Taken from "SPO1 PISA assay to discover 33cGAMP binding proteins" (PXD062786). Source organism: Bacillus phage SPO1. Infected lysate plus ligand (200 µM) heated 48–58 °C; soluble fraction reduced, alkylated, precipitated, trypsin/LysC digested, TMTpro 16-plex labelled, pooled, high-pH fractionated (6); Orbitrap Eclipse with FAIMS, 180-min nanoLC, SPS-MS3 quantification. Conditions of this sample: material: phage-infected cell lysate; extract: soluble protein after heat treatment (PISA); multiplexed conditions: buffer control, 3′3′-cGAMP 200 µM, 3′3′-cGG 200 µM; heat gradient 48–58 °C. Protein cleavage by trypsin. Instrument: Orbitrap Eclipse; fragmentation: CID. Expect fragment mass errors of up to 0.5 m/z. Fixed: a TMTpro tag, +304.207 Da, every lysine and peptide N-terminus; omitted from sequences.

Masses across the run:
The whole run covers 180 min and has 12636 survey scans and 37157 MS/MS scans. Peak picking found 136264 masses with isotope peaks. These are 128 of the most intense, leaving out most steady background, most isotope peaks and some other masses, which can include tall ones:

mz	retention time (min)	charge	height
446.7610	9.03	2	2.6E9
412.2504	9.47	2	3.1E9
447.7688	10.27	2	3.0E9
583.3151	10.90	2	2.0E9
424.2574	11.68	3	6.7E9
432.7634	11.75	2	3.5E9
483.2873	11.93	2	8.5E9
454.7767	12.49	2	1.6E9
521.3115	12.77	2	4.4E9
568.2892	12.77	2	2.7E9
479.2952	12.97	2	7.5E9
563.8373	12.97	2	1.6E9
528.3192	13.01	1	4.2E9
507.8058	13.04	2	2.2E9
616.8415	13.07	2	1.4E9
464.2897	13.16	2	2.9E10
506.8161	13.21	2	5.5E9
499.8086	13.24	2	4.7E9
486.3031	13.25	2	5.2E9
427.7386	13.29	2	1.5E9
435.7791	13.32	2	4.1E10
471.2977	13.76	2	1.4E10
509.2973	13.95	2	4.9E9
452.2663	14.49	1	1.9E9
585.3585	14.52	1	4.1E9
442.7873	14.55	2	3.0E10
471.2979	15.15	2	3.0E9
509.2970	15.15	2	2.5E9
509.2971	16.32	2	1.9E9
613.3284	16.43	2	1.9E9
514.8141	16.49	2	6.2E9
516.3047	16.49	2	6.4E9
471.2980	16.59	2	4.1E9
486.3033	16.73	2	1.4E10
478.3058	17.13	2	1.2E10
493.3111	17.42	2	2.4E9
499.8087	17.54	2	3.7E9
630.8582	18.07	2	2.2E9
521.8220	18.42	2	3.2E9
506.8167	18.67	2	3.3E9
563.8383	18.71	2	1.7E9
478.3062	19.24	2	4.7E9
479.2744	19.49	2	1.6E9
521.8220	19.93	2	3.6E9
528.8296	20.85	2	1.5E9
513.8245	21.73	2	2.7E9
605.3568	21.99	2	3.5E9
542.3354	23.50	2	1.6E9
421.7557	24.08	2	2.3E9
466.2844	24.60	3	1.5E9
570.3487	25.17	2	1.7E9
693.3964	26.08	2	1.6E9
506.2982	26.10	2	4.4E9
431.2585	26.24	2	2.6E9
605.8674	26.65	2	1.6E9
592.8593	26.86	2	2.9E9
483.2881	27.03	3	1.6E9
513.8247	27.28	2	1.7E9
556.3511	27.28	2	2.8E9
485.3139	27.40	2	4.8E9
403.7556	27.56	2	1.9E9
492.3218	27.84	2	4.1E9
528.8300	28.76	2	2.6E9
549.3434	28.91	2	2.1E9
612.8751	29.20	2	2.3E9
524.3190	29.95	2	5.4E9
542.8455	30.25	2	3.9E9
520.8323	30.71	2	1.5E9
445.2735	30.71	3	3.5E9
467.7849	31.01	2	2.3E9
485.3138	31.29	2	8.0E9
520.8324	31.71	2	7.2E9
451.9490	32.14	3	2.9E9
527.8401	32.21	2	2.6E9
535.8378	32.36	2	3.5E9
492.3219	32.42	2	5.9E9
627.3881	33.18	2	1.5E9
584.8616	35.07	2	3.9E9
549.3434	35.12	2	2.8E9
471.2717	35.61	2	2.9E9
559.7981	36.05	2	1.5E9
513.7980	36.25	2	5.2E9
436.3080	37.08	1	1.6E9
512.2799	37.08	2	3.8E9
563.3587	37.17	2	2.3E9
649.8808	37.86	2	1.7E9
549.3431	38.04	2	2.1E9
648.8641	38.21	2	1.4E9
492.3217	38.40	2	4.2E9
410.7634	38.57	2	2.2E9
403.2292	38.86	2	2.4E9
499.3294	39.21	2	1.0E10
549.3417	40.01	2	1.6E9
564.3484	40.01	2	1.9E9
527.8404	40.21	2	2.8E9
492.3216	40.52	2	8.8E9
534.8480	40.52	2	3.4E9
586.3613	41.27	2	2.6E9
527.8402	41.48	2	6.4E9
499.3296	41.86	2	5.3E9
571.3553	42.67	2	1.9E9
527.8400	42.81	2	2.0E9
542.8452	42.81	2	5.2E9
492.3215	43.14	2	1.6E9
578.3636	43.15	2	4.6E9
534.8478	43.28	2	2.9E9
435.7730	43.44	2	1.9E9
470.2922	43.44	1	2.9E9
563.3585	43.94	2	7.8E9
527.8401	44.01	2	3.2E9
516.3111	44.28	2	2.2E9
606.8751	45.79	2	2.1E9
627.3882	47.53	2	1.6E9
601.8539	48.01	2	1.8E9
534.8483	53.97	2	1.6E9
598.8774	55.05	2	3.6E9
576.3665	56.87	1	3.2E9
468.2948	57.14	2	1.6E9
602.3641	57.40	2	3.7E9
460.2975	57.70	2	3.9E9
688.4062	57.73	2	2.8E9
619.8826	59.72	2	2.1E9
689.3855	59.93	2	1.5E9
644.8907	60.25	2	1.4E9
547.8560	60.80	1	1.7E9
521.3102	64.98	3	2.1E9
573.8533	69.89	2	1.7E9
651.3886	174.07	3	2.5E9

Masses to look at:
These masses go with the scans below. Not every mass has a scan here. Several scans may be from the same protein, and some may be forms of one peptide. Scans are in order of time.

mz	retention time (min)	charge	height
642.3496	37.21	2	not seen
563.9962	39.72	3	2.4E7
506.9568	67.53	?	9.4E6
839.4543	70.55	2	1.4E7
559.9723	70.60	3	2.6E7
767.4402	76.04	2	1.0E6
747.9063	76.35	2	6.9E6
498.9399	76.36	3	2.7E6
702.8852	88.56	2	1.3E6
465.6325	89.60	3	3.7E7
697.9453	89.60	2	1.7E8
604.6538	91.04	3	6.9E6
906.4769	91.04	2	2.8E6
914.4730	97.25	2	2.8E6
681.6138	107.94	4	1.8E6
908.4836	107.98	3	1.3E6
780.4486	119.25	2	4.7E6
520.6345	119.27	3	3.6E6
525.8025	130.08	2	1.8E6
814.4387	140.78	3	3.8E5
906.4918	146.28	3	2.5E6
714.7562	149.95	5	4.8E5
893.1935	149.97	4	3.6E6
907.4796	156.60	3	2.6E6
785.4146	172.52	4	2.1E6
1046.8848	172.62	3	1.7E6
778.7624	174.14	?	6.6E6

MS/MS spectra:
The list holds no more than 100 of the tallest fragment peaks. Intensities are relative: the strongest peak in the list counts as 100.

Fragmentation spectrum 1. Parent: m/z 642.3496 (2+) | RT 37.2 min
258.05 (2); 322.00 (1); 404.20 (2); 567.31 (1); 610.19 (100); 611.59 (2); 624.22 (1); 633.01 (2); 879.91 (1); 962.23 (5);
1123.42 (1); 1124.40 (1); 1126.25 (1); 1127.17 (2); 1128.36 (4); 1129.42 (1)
Candidate: VQTSIEM(+15.99)R
How sure: 0.90
Annotation:
322.00 y(2)
962.23 b(6)

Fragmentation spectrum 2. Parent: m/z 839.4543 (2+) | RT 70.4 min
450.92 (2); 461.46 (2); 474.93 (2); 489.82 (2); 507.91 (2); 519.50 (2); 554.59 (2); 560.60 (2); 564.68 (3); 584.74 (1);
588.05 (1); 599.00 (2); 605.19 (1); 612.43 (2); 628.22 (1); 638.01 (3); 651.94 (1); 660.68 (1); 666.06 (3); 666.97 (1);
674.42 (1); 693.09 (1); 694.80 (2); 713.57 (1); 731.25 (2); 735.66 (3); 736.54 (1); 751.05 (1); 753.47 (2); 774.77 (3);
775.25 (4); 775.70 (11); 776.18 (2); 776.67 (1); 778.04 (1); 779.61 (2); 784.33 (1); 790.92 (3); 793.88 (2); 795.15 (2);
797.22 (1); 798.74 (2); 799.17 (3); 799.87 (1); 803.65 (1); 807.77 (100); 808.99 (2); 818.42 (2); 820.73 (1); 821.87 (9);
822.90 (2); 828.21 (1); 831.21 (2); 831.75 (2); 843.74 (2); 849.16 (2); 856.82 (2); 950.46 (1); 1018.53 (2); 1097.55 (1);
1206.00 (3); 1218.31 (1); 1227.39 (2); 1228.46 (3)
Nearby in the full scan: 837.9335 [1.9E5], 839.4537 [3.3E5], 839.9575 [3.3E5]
Candidate: M(+15.99)EEM(+15.99)GVTIK
How sure: 0.90
Annotation:
564.68 y(2)
821.87 y(5)
822.90 y(5) 13C

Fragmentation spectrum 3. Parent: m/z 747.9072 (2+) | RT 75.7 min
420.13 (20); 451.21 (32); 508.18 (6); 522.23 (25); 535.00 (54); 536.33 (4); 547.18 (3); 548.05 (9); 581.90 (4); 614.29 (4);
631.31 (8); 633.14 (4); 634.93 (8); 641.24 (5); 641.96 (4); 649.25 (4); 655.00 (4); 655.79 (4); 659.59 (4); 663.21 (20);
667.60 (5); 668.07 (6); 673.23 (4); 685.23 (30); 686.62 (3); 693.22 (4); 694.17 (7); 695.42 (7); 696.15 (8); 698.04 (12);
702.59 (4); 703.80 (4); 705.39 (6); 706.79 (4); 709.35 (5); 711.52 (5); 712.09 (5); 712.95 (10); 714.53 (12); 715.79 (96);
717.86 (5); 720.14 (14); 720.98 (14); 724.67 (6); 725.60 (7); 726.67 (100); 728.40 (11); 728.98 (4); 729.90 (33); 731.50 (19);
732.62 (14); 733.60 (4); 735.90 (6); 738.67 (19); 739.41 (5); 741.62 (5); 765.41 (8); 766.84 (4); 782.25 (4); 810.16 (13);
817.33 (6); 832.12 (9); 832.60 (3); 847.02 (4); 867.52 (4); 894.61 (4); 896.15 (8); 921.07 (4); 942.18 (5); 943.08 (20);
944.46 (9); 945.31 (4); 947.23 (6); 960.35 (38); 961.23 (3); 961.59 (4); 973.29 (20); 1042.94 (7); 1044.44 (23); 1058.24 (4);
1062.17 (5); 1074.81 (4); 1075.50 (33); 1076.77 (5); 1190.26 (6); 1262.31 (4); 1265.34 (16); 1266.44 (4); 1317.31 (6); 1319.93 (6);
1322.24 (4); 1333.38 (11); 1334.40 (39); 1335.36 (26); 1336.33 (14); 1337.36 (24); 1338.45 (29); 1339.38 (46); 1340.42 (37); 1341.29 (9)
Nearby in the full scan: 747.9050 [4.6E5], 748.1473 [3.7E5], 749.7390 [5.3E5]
Candidate: DDQFYAK
How sure: 0.99
Annotation:
420.13 b(1)
451.21 y(1)
522.23 y(2)
535.00 b(2)
663.21 b(3)
685.23 y(3)
738.67 prec-H2O^2
782.25 a(4)
810.16 b(4)
960.35 y(5)
961.23 y(5) 13C
973.29 b(5)
1044.44 b(6)
1075.50 y(6)

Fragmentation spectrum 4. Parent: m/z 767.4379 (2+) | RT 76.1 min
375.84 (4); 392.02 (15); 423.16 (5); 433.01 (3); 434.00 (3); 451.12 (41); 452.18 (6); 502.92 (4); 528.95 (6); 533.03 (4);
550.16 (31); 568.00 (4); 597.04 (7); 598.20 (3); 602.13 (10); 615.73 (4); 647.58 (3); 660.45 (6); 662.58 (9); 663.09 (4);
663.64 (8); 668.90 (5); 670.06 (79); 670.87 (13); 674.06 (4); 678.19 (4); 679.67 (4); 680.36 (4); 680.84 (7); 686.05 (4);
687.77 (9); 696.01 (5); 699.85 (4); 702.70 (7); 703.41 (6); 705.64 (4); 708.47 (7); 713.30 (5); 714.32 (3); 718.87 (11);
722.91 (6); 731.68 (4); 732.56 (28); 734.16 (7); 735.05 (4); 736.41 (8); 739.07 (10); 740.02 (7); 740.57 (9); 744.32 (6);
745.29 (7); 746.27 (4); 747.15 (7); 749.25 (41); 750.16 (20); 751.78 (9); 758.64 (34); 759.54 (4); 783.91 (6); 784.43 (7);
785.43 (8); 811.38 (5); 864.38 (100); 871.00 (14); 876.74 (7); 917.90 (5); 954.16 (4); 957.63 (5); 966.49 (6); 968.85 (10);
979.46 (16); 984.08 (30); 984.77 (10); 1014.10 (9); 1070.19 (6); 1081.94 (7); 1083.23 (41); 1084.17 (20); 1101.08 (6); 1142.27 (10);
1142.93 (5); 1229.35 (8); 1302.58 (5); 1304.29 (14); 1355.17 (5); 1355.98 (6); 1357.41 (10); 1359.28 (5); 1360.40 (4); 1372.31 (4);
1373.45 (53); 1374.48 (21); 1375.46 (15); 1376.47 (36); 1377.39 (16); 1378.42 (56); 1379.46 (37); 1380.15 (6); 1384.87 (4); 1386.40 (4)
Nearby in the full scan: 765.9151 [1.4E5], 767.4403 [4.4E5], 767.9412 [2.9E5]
Candidate: SYDNSIVK
How sure: 0.99
Annotation:
392.02 b(1)
451.12 y(1)
452.18 y(1) 13C
550.16 y(2)
670.06 b(3)
670.87 b(3) 13C
758.64 prec-H2O^2
864.38 y(5)
871.00 b(5)
979.46 y(6)
984.08 b(6)
1083.23 b(7)
1084.17 b(7) 13C
1142.27 y(7)

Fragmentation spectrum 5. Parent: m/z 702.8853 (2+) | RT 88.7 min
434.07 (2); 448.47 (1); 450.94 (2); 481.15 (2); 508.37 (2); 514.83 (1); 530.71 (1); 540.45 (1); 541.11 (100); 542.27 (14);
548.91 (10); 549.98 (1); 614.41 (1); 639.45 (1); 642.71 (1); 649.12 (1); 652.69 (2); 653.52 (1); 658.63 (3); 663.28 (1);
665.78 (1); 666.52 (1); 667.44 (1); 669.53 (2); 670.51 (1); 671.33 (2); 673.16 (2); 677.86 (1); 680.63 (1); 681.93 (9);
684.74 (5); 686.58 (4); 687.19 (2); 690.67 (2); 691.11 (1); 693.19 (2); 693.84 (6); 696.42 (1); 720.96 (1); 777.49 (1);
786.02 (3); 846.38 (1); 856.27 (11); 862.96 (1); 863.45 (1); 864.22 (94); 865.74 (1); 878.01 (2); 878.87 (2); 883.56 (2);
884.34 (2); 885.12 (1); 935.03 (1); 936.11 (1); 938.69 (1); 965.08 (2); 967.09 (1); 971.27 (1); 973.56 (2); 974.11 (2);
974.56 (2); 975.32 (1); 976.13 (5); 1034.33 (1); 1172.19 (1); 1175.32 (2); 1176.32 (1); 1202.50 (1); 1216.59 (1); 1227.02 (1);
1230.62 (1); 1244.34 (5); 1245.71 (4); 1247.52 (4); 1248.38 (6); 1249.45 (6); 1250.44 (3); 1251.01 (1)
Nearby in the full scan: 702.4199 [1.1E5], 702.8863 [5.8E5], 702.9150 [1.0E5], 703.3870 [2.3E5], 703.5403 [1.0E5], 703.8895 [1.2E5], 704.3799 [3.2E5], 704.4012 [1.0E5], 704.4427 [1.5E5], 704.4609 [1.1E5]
Candidate: EDSLDPVIGR
How sure: 0.75
Annotation:
541.11 y(5)
542.27 y(5) 13C
548.91 b(2)
549.98 b(2) 13C
693.84 prec-H2O^2
856.27 y(8)
864.22 b(5)

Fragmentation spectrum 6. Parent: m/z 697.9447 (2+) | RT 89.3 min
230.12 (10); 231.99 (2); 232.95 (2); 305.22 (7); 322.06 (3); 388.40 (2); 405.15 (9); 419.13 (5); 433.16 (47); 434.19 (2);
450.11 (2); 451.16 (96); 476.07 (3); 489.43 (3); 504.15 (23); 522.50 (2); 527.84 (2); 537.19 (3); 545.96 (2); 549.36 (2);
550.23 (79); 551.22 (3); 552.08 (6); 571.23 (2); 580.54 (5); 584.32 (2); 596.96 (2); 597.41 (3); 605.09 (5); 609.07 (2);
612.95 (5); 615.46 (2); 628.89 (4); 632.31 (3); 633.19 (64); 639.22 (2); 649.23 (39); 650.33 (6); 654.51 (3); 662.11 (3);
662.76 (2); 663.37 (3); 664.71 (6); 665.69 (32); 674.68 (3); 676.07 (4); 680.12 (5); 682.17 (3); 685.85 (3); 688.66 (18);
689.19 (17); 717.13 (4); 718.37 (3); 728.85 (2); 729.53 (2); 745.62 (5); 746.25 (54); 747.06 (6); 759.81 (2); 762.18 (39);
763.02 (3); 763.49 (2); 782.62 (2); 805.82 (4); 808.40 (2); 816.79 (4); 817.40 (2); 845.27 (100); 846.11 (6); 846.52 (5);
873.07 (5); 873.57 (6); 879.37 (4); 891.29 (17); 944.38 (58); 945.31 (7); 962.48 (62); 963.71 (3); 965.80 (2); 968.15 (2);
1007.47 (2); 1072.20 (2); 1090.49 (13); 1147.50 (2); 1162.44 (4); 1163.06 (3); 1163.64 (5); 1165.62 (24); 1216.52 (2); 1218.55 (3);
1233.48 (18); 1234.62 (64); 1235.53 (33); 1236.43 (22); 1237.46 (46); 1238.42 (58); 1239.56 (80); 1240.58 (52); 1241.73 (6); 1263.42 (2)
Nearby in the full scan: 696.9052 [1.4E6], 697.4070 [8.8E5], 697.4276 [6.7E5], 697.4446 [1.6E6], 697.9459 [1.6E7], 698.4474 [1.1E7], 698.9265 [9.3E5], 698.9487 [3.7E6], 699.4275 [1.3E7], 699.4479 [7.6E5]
Candidate: QAELVVK
How sure: 0.99
Annotation:
405.15 a(1)
433.16 b(1) or y(1)-H2O
451.16 y(1)
476.07 a(2)
504.15 b(2)
550.23 y(2)
551.22 y(2) 13C
632.31 y(3)-NH3
633.19 b(3)
649.23 y(3)
650.33 y(3) 13C
688.66 prec-H2O^2
746.25 b(4)
747.06 b(4) 13C
845.27 b(5)
846.11 b(5) 13C
891.29 y(5)
944.38 b(6)
945.31 b(6) 13C
962.48 y(6)

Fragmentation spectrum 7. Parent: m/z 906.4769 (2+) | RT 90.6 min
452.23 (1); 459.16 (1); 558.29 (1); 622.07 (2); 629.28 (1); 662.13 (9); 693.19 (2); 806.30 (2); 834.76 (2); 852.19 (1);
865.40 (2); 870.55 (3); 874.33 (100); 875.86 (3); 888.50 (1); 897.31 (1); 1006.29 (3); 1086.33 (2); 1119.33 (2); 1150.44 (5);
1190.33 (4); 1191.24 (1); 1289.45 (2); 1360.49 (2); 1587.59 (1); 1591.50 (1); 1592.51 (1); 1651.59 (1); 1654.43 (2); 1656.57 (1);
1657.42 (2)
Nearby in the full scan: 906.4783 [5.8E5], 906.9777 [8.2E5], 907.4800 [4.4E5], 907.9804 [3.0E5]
Candidate: M(+15.99)AVALSAADSVETAR
How sure: 0.90
Annotation:
622.07 b(3)
662.13 y(6)
693.19 b(4)
806.30 b(5)
865.40 a(6)
1006.29 y(10)
1119.33 y(11)
1150.44 b(9)
1190.33 y(12)
1191.24 y(12) 13C
1360.49 y(14)

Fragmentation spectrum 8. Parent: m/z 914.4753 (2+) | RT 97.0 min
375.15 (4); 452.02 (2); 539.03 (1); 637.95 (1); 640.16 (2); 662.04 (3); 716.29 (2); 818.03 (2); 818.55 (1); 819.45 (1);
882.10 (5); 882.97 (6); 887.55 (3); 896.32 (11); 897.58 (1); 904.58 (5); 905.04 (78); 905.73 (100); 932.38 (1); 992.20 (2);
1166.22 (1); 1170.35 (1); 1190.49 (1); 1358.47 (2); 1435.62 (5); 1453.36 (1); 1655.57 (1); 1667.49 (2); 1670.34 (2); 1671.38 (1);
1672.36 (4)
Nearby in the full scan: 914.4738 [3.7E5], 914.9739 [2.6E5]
Candidate: unknown

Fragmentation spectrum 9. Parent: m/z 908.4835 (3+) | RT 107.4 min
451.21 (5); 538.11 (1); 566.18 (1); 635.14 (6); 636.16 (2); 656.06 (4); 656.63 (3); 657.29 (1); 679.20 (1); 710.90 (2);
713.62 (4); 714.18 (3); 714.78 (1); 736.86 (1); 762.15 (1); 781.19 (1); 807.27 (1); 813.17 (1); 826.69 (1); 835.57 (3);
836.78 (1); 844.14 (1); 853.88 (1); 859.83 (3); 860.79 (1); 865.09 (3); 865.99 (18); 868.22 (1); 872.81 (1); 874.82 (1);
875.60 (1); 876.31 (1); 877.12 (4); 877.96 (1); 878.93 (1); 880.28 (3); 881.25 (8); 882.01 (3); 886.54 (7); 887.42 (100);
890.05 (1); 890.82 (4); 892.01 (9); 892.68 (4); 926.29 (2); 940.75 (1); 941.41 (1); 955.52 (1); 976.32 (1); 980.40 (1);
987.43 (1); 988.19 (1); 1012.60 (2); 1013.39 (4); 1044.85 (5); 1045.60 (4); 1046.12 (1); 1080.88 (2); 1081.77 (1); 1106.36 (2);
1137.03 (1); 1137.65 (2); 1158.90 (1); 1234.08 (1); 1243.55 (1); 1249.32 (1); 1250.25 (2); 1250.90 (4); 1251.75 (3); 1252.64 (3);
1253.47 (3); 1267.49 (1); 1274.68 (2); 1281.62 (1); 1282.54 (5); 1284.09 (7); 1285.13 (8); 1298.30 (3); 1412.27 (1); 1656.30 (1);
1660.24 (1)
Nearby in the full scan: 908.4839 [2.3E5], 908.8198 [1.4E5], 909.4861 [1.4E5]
Candidate: NM(+15.99)M(+15.99)IDIGADDKEDAIK
How sure: 0.90
Annotation:
451.21 y(1)
835.57 y(10)^2
892.01 y(11)^2
1044.85 b(13)^2

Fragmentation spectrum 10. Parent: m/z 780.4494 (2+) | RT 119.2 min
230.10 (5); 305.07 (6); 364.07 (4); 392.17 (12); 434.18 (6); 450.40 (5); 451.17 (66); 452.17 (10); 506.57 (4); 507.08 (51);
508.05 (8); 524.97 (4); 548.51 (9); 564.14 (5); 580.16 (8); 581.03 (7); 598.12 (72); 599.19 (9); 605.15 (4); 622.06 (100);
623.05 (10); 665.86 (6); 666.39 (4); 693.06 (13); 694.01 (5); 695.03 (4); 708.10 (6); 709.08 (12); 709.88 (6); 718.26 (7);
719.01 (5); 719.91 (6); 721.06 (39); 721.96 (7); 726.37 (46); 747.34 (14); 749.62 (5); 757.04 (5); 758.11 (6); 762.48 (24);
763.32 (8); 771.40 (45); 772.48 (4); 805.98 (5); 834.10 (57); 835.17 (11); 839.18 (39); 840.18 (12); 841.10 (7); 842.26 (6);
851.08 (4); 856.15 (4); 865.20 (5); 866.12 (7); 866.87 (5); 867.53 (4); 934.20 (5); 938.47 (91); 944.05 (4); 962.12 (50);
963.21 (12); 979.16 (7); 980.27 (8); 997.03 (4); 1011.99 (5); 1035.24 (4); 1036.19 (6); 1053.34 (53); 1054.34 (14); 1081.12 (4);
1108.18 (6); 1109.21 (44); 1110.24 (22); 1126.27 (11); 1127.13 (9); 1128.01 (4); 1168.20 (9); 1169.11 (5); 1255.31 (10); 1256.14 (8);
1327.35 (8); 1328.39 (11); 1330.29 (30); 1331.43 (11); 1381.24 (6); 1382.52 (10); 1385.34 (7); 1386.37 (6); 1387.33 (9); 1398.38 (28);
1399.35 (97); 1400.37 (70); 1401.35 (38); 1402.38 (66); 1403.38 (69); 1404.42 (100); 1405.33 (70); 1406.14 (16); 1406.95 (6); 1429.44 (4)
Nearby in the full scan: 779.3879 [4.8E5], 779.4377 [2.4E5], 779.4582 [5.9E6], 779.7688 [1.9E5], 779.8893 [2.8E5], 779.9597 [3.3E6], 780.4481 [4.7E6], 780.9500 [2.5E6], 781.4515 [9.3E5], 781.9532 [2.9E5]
Candidate: SDDVLQFK
How sure: 0.99
Annotation:
364.07 a(1)
392.17 b(1)
451.17 y(1)
452.17 y(1) 13C
507.08 b(2)
508.05 b(2) 13C
580.16 y(2)-H2O
598.12 y(2)
599.19 y(2) 13C
622.06 b(3)
623.05 b(3) 13C
693.06 a(4)
708.10 y(3)-H2O
709.08 y(3)-NH3
709.88 y(3)-NH3 13C
721.06 b(4)
721.96 b(4) 13C
726.37 y(3)
771.40 prec-H2O^2
834.10 b(5)
835.17 b(5) 13C
839.18 y(4)
840.18 y(4) 13C
938.47 y(5)
962.12 b(6)
963.21 b(6) 13C
1053.34 y(6)
1054.34 y(6) 13C
1109.21 b(7)
1110.24 b(7) 13C
1168.20 y(7)
1169.11 y(7) 13C

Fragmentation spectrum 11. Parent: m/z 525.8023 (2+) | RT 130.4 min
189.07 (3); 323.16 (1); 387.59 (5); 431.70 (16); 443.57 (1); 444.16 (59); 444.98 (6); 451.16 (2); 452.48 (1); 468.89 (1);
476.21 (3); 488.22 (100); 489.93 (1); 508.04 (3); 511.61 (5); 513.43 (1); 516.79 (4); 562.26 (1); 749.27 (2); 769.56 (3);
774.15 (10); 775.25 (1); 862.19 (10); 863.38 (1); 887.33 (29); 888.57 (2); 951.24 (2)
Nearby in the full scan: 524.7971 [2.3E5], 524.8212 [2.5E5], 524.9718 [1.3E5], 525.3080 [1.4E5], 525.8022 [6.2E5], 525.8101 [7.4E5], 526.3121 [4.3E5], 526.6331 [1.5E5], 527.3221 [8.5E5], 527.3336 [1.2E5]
Candidate: SVEELLG
How sure: 0.90
Annotation:
189.07 y(2)
516.79 prec-H2O^2
749.27 b(4)
862.19 b(5)
863.38 b(5) 13C

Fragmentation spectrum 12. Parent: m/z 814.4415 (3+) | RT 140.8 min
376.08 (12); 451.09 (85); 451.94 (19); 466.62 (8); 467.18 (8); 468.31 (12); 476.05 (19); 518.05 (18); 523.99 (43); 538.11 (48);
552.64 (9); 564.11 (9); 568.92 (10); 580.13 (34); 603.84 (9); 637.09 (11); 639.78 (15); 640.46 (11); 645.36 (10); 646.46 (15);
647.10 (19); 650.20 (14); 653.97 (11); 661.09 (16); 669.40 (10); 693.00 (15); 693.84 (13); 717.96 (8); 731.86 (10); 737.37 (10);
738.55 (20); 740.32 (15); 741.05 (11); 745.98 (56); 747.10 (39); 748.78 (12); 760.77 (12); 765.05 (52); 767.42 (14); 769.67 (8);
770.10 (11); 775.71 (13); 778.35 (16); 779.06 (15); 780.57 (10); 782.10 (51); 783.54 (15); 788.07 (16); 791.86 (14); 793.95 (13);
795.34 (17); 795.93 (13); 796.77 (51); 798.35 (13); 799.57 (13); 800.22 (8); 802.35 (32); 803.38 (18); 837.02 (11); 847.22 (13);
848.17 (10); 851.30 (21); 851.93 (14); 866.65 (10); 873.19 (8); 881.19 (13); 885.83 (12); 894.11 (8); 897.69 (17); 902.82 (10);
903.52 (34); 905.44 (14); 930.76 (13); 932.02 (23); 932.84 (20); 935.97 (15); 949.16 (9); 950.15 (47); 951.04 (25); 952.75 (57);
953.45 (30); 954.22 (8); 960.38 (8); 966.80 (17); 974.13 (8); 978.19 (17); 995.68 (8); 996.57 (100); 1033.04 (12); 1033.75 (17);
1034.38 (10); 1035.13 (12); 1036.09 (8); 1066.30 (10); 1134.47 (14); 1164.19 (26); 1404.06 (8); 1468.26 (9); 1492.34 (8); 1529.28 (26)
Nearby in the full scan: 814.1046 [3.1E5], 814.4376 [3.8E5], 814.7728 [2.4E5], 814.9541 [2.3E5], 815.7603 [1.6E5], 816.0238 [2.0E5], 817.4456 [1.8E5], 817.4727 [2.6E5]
Candidate: NIM(+15.99)DGVPDEDVRSIQK with an M+1 precursor
How sure: 0.60
Annotation:
451.09 y(1)
451.94 y(1) 13C
468.31 y(5)^2
637.09 y(14)^3 or b(9)-H2O^2
639.78 y(8)^2
646.46 b(9)^2
745.98 y(10)^2
795.34 y(11)^2
851.30 b(5)
950.15 b(6)
951.04 b(6) 13C
995.68 b(15)^2
1034.38 y(6)

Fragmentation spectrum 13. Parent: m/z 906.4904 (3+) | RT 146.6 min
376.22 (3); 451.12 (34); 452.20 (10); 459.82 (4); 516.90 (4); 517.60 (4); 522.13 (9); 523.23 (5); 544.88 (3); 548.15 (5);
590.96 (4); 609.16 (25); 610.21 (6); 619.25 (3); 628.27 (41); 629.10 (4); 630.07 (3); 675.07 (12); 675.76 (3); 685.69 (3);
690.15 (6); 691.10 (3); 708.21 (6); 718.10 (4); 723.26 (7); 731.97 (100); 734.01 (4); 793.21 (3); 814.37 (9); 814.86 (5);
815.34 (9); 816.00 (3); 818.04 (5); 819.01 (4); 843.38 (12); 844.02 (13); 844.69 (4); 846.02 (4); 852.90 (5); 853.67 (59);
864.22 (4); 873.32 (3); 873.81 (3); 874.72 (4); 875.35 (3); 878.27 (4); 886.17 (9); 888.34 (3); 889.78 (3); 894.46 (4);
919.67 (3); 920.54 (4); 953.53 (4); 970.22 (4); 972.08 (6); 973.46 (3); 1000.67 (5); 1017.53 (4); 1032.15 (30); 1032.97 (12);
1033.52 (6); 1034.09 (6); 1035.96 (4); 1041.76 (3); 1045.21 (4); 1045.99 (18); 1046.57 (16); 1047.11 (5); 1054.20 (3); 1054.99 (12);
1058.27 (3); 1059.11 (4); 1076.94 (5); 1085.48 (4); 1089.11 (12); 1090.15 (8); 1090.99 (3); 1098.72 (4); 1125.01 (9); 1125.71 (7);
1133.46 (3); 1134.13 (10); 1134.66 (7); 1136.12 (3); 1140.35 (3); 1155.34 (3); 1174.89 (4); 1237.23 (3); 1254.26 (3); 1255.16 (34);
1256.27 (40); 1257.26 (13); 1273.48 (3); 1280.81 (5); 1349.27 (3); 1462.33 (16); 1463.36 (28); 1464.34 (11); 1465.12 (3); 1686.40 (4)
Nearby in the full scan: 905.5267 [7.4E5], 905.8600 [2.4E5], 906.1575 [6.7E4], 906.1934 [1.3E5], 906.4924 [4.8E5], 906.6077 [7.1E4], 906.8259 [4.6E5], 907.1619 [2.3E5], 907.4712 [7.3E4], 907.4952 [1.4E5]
Candidate: ADQAQTLGPYIPGEYTVSAK
How sure: 0.99
Annotation:
376.22 b(1)
451.12 y(1)
452.20 y(1) 13C
522.13 y(2)
609.16 y(3)
610.21 y(3) 13C
619.25 b(3)
628.27 y(9)^2
675.07 b(10)^2
708.21 y(4)
731.97 b(11)^2
814.86 y(12)^2
843.38 y(13)^2
1032.15 b(7)
1032.97 b(7) 13C
1045.99 b(17)-H2O^2
1054.99 b(17)^2
1125.01 b(19)-H2O^2
1134.13 b(19)^2

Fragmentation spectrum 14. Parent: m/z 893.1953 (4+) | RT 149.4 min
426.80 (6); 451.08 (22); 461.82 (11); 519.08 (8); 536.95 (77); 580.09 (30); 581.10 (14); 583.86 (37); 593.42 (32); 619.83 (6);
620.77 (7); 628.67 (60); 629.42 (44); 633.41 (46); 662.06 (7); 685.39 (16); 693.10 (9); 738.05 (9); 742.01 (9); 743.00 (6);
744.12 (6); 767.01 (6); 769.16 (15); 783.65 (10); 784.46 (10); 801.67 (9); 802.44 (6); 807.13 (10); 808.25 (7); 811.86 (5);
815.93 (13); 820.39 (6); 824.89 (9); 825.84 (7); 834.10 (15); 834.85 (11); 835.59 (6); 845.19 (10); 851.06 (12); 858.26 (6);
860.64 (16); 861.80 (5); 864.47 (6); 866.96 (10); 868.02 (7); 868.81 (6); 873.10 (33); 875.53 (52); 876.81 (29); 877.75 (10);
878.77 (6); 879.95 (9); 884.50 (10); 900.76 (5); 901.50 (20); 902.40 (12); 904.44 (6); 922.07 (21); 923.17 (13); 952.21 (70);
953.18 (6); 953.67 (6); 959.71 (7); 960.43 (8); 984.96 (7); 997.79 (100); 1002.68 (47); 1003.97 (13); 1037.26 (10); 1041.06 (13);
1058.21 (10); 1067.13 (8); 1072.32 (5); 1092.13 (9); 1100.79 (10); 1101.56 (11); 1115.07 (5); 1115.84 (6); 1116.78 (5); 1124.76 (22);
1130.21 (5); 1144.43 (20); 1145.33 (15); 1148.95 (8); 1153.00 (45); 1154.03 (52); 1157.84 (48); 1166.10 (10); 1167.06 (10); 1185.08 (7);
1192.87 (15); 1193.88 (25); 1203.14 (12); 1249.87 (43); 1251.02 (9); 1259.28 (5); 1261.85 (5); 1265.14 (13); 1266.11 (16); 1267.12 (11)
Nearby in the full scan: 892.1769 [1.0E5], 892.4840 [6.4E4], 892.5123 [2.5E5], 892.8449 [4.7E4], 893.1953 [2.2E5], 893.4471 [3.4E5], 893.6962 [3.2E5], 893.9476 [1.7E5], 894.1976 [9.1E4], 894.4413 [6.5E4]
Candidate: NGM(+15.99)DLADEVGDETTGDM(+15.99)LLAIHQNIEK
How sure: 0.99
Annotation:
451.08 y(1)
580.09 y(2)
581.10 y(2) 13C
593.42 y(7)^2
628.67 y(8)^2
685.39 y(9)^2
693.10 y(3)
738.05 b(4)
807.13 y(4)
834.10 b(13)^2 or b(5)-NH3
845.19 y(20)^3
851.06 b(5)
873.10 y(12)^2
901.50 y(13)^2
922.07 b(6)
923.17 b(6) 13C
952.21 y(14)^2
1002.68 y(15)^2
1037.26 b(7)
1067.13 y(16)^2
1072.32 y(6)
1100.79 b(18)^2
1124.76 y(17)^2
1153.00 y(18)^2
1157.84 b(19)^2
1192.87 b(20)^2
1249.87 b(21)^2

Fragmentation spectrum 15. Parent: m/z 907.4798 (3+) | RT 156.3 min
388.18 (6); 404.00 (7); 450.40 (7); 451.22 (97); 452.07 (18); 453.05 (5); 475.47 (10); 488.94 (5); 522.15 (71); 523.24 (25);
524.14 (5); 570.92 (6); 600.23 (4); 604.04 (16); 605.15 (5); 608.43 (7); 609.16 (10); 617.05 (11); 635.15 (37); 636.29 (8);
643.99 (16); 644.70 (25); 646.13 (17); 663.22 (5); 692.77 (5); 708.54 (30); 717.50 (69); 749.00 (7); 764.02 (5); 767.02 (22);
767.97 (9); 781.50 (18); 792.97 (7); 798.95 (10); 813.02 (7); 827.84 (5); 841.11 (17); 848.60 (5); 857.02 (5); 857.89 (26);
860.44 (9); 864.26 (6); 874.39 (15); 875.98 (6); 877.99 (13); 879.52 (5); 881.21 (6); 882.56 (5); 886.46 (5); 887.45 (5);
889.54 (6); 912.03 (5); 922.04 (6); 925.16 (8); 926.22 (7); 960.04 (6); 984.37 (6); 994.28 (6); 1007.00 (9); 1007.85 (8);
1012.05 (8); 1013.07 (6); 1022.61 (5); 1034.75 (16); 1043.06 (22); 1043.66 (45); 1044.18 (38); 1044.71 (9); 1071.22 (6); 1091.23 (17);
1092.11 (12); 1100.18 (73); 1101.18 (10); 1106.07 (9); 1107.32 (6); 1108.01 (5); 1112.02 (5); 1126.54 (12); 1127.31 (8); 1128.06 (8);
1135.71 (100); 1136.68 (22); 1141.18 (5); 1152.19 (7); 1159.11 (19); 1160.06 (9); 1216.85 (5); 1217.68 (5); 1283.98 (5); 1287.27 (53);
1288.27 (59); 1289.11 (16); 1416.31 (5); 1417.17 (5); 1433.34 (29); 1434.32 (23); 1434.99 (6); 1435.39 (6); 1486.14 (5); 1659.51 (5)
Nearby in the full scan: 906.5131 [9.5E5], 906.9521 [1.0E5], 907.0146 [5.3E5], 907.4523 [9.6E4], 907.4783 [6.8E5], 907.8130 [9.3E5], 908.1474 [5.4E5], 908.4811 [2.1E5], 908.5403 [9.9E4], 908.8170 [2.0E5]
Candidate: VAEYGTSFGAPTEVENELAK
How sure: 0.98
Annotation:
404.00 b(1)
451.22 y(1)
452.07 y(1) 13C
522.15 y(2)
523.24 y(2) 13C
604.04 b(3)
605.15 b(3) 13C
617.05 y(3)-H2O
635.15 y(3)
636.29 y(3) 13C
643.99 b(10)^2
692.77 b(11)^2
717.50 y(10)^2
749.00 b(4)-H2O
764.02 y(4)
767.02 b(4)
767.97 b(4) 13C
781.50 y(12)^2
925.16 b(6)
994.28 b(7)-H2O
1012.05 b(7)
1013.07 b(7) 13C
1043.66 b(17)^2
1100.18 b(18)^2
1135.71 b(19)^2
1141.18 b(8)-H2O
1159.11 b(8) or y(19)^2
1287.27 b(10)
1433.34 y(10)
1434.32 y(10) 13C

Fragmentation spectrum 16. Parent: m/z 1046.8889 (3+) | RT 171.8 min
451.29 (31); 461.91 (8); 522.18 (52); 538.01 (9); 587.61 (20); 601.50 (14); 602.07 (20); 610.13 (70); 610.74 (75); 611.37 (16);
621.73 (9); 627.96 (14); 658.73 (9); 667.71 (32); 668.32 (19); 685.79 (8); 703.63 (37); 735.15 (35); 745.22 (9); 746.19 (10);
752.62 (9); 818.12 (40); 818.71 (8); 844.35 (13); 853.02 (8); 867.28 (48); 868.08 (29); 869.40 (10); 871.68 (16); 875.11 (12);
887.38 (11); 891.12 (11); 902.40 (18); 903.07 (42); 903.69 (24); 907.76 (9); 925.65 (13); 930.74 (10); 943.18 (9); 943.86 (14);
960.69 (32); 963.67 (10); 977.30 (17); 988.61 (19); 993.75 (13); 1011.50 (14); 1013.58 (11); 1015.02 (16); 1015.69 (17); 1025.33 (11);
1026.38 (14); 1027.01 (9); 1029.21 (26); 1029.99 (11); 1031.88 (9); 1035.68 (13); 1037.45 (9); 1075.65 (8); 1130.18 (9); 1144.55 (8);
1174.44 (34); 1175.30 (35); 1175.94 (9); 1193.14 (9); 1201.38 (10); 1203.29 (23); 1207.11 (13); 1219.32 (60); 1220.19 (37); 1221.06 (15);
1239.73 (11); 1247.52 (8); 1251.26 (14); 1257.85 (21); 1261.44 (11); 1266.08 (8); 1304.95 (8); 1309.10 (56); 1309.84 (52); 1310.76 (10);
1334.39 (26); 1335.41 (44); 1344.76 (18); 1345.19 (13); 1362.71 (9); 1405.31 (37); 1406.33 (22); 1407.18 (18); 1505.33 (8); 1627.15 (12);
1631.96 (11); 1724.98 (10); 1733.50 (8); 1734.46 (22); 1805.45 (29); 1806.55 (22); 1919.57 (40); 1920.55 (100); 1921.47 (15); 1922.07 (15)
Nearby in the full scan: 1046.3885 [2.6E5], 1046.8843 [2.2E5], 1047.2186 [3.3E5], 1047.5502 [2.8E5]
Candidate: PILYVANVSEDEVADPSGNENVAK
How sure: 0.99
Annotation:
451.29 y(1)
522.18 y(2)
610.13 y(9)^2 or b(3)-H2O
667.71 y(10)^2
735.15 y(4)
752.62 y(12)^2
818.12 b(12)^2
867.28 b(13)^2
875.11 y(14)^2
903.07 b(14)^2
960.69 b(15)^2
1174.44 b(8) or y(20)^2
1201.38 y(9)-H2O
1219.32 y(9)
1220.19 y(9) 13C
1261.44 b(9)
1309.10 b(22)^2
1334.39 y(10)
1335.41 b(23)-H2O^2
1344.76 b(23)^2
1405.31 y(11)
1406.33 y(11) 13C
1733.50 b(13)
1919.57 b(15)

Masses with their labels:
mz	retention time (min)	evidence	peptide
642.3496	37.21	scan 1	VQTSIEM(+15.99)R
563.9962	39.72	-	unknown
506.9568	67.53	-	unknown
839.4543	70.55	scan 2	M(+15.99)EEM(+15.99)GVTIK
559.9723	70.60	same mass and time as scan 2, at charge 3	M(+15.99)EEM(+15.99)GVTIK
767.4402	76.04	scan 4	SYDNSIVK
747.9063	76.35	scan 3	DDQFYAK
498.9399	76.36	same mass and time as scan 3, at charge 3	DDQFYAK
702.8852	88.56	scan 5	EDSLDPVIGR (uncertain)
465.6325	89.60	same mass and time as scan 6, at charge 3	QAELVVK
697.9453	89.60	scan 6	QAELVVK
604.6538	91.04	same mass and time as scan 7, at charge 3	M(+15.99)AVALSAADSVETAR
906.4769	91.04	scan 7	M(+15.99)AVALSAADSVETAR
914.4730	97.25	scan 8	unknown
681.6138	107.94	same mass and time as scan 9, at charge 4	NM(+15.99)M(+15.99)IDIGADDKEDAIK
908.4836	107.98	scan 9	NM(+15.99)M(+15.99)IDIGADDKEDAIK
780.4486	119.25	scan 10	SDDVLQFK
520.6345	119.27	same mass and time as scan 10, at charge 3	SDDVLQFK
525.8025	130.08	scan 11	SVEELLG
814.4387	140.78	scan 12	NIM(+15.99)DGVPDEDVRSIQK with an M+1 precursor (uncertain)
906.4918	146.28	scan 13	ADQAQTLGPYIPGEYTVSAK
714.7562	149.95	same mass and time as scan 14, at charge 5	NGM(+15.99)DLADEVGDETTGDM(+15.99)LLAIHQNIEK
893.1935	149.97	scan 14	NGM(+15.99)DLADEVGDETTGDM(+15.99)LLAIHQNIEK
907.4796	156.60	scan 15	VAEYGTSFGAPTEVENELAK
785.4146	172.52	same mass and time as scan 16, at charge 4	PILYVANVSEDEVADPSGNENVAK
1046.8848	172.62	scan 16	PILYVANVSEDEVADPSGNENVAK
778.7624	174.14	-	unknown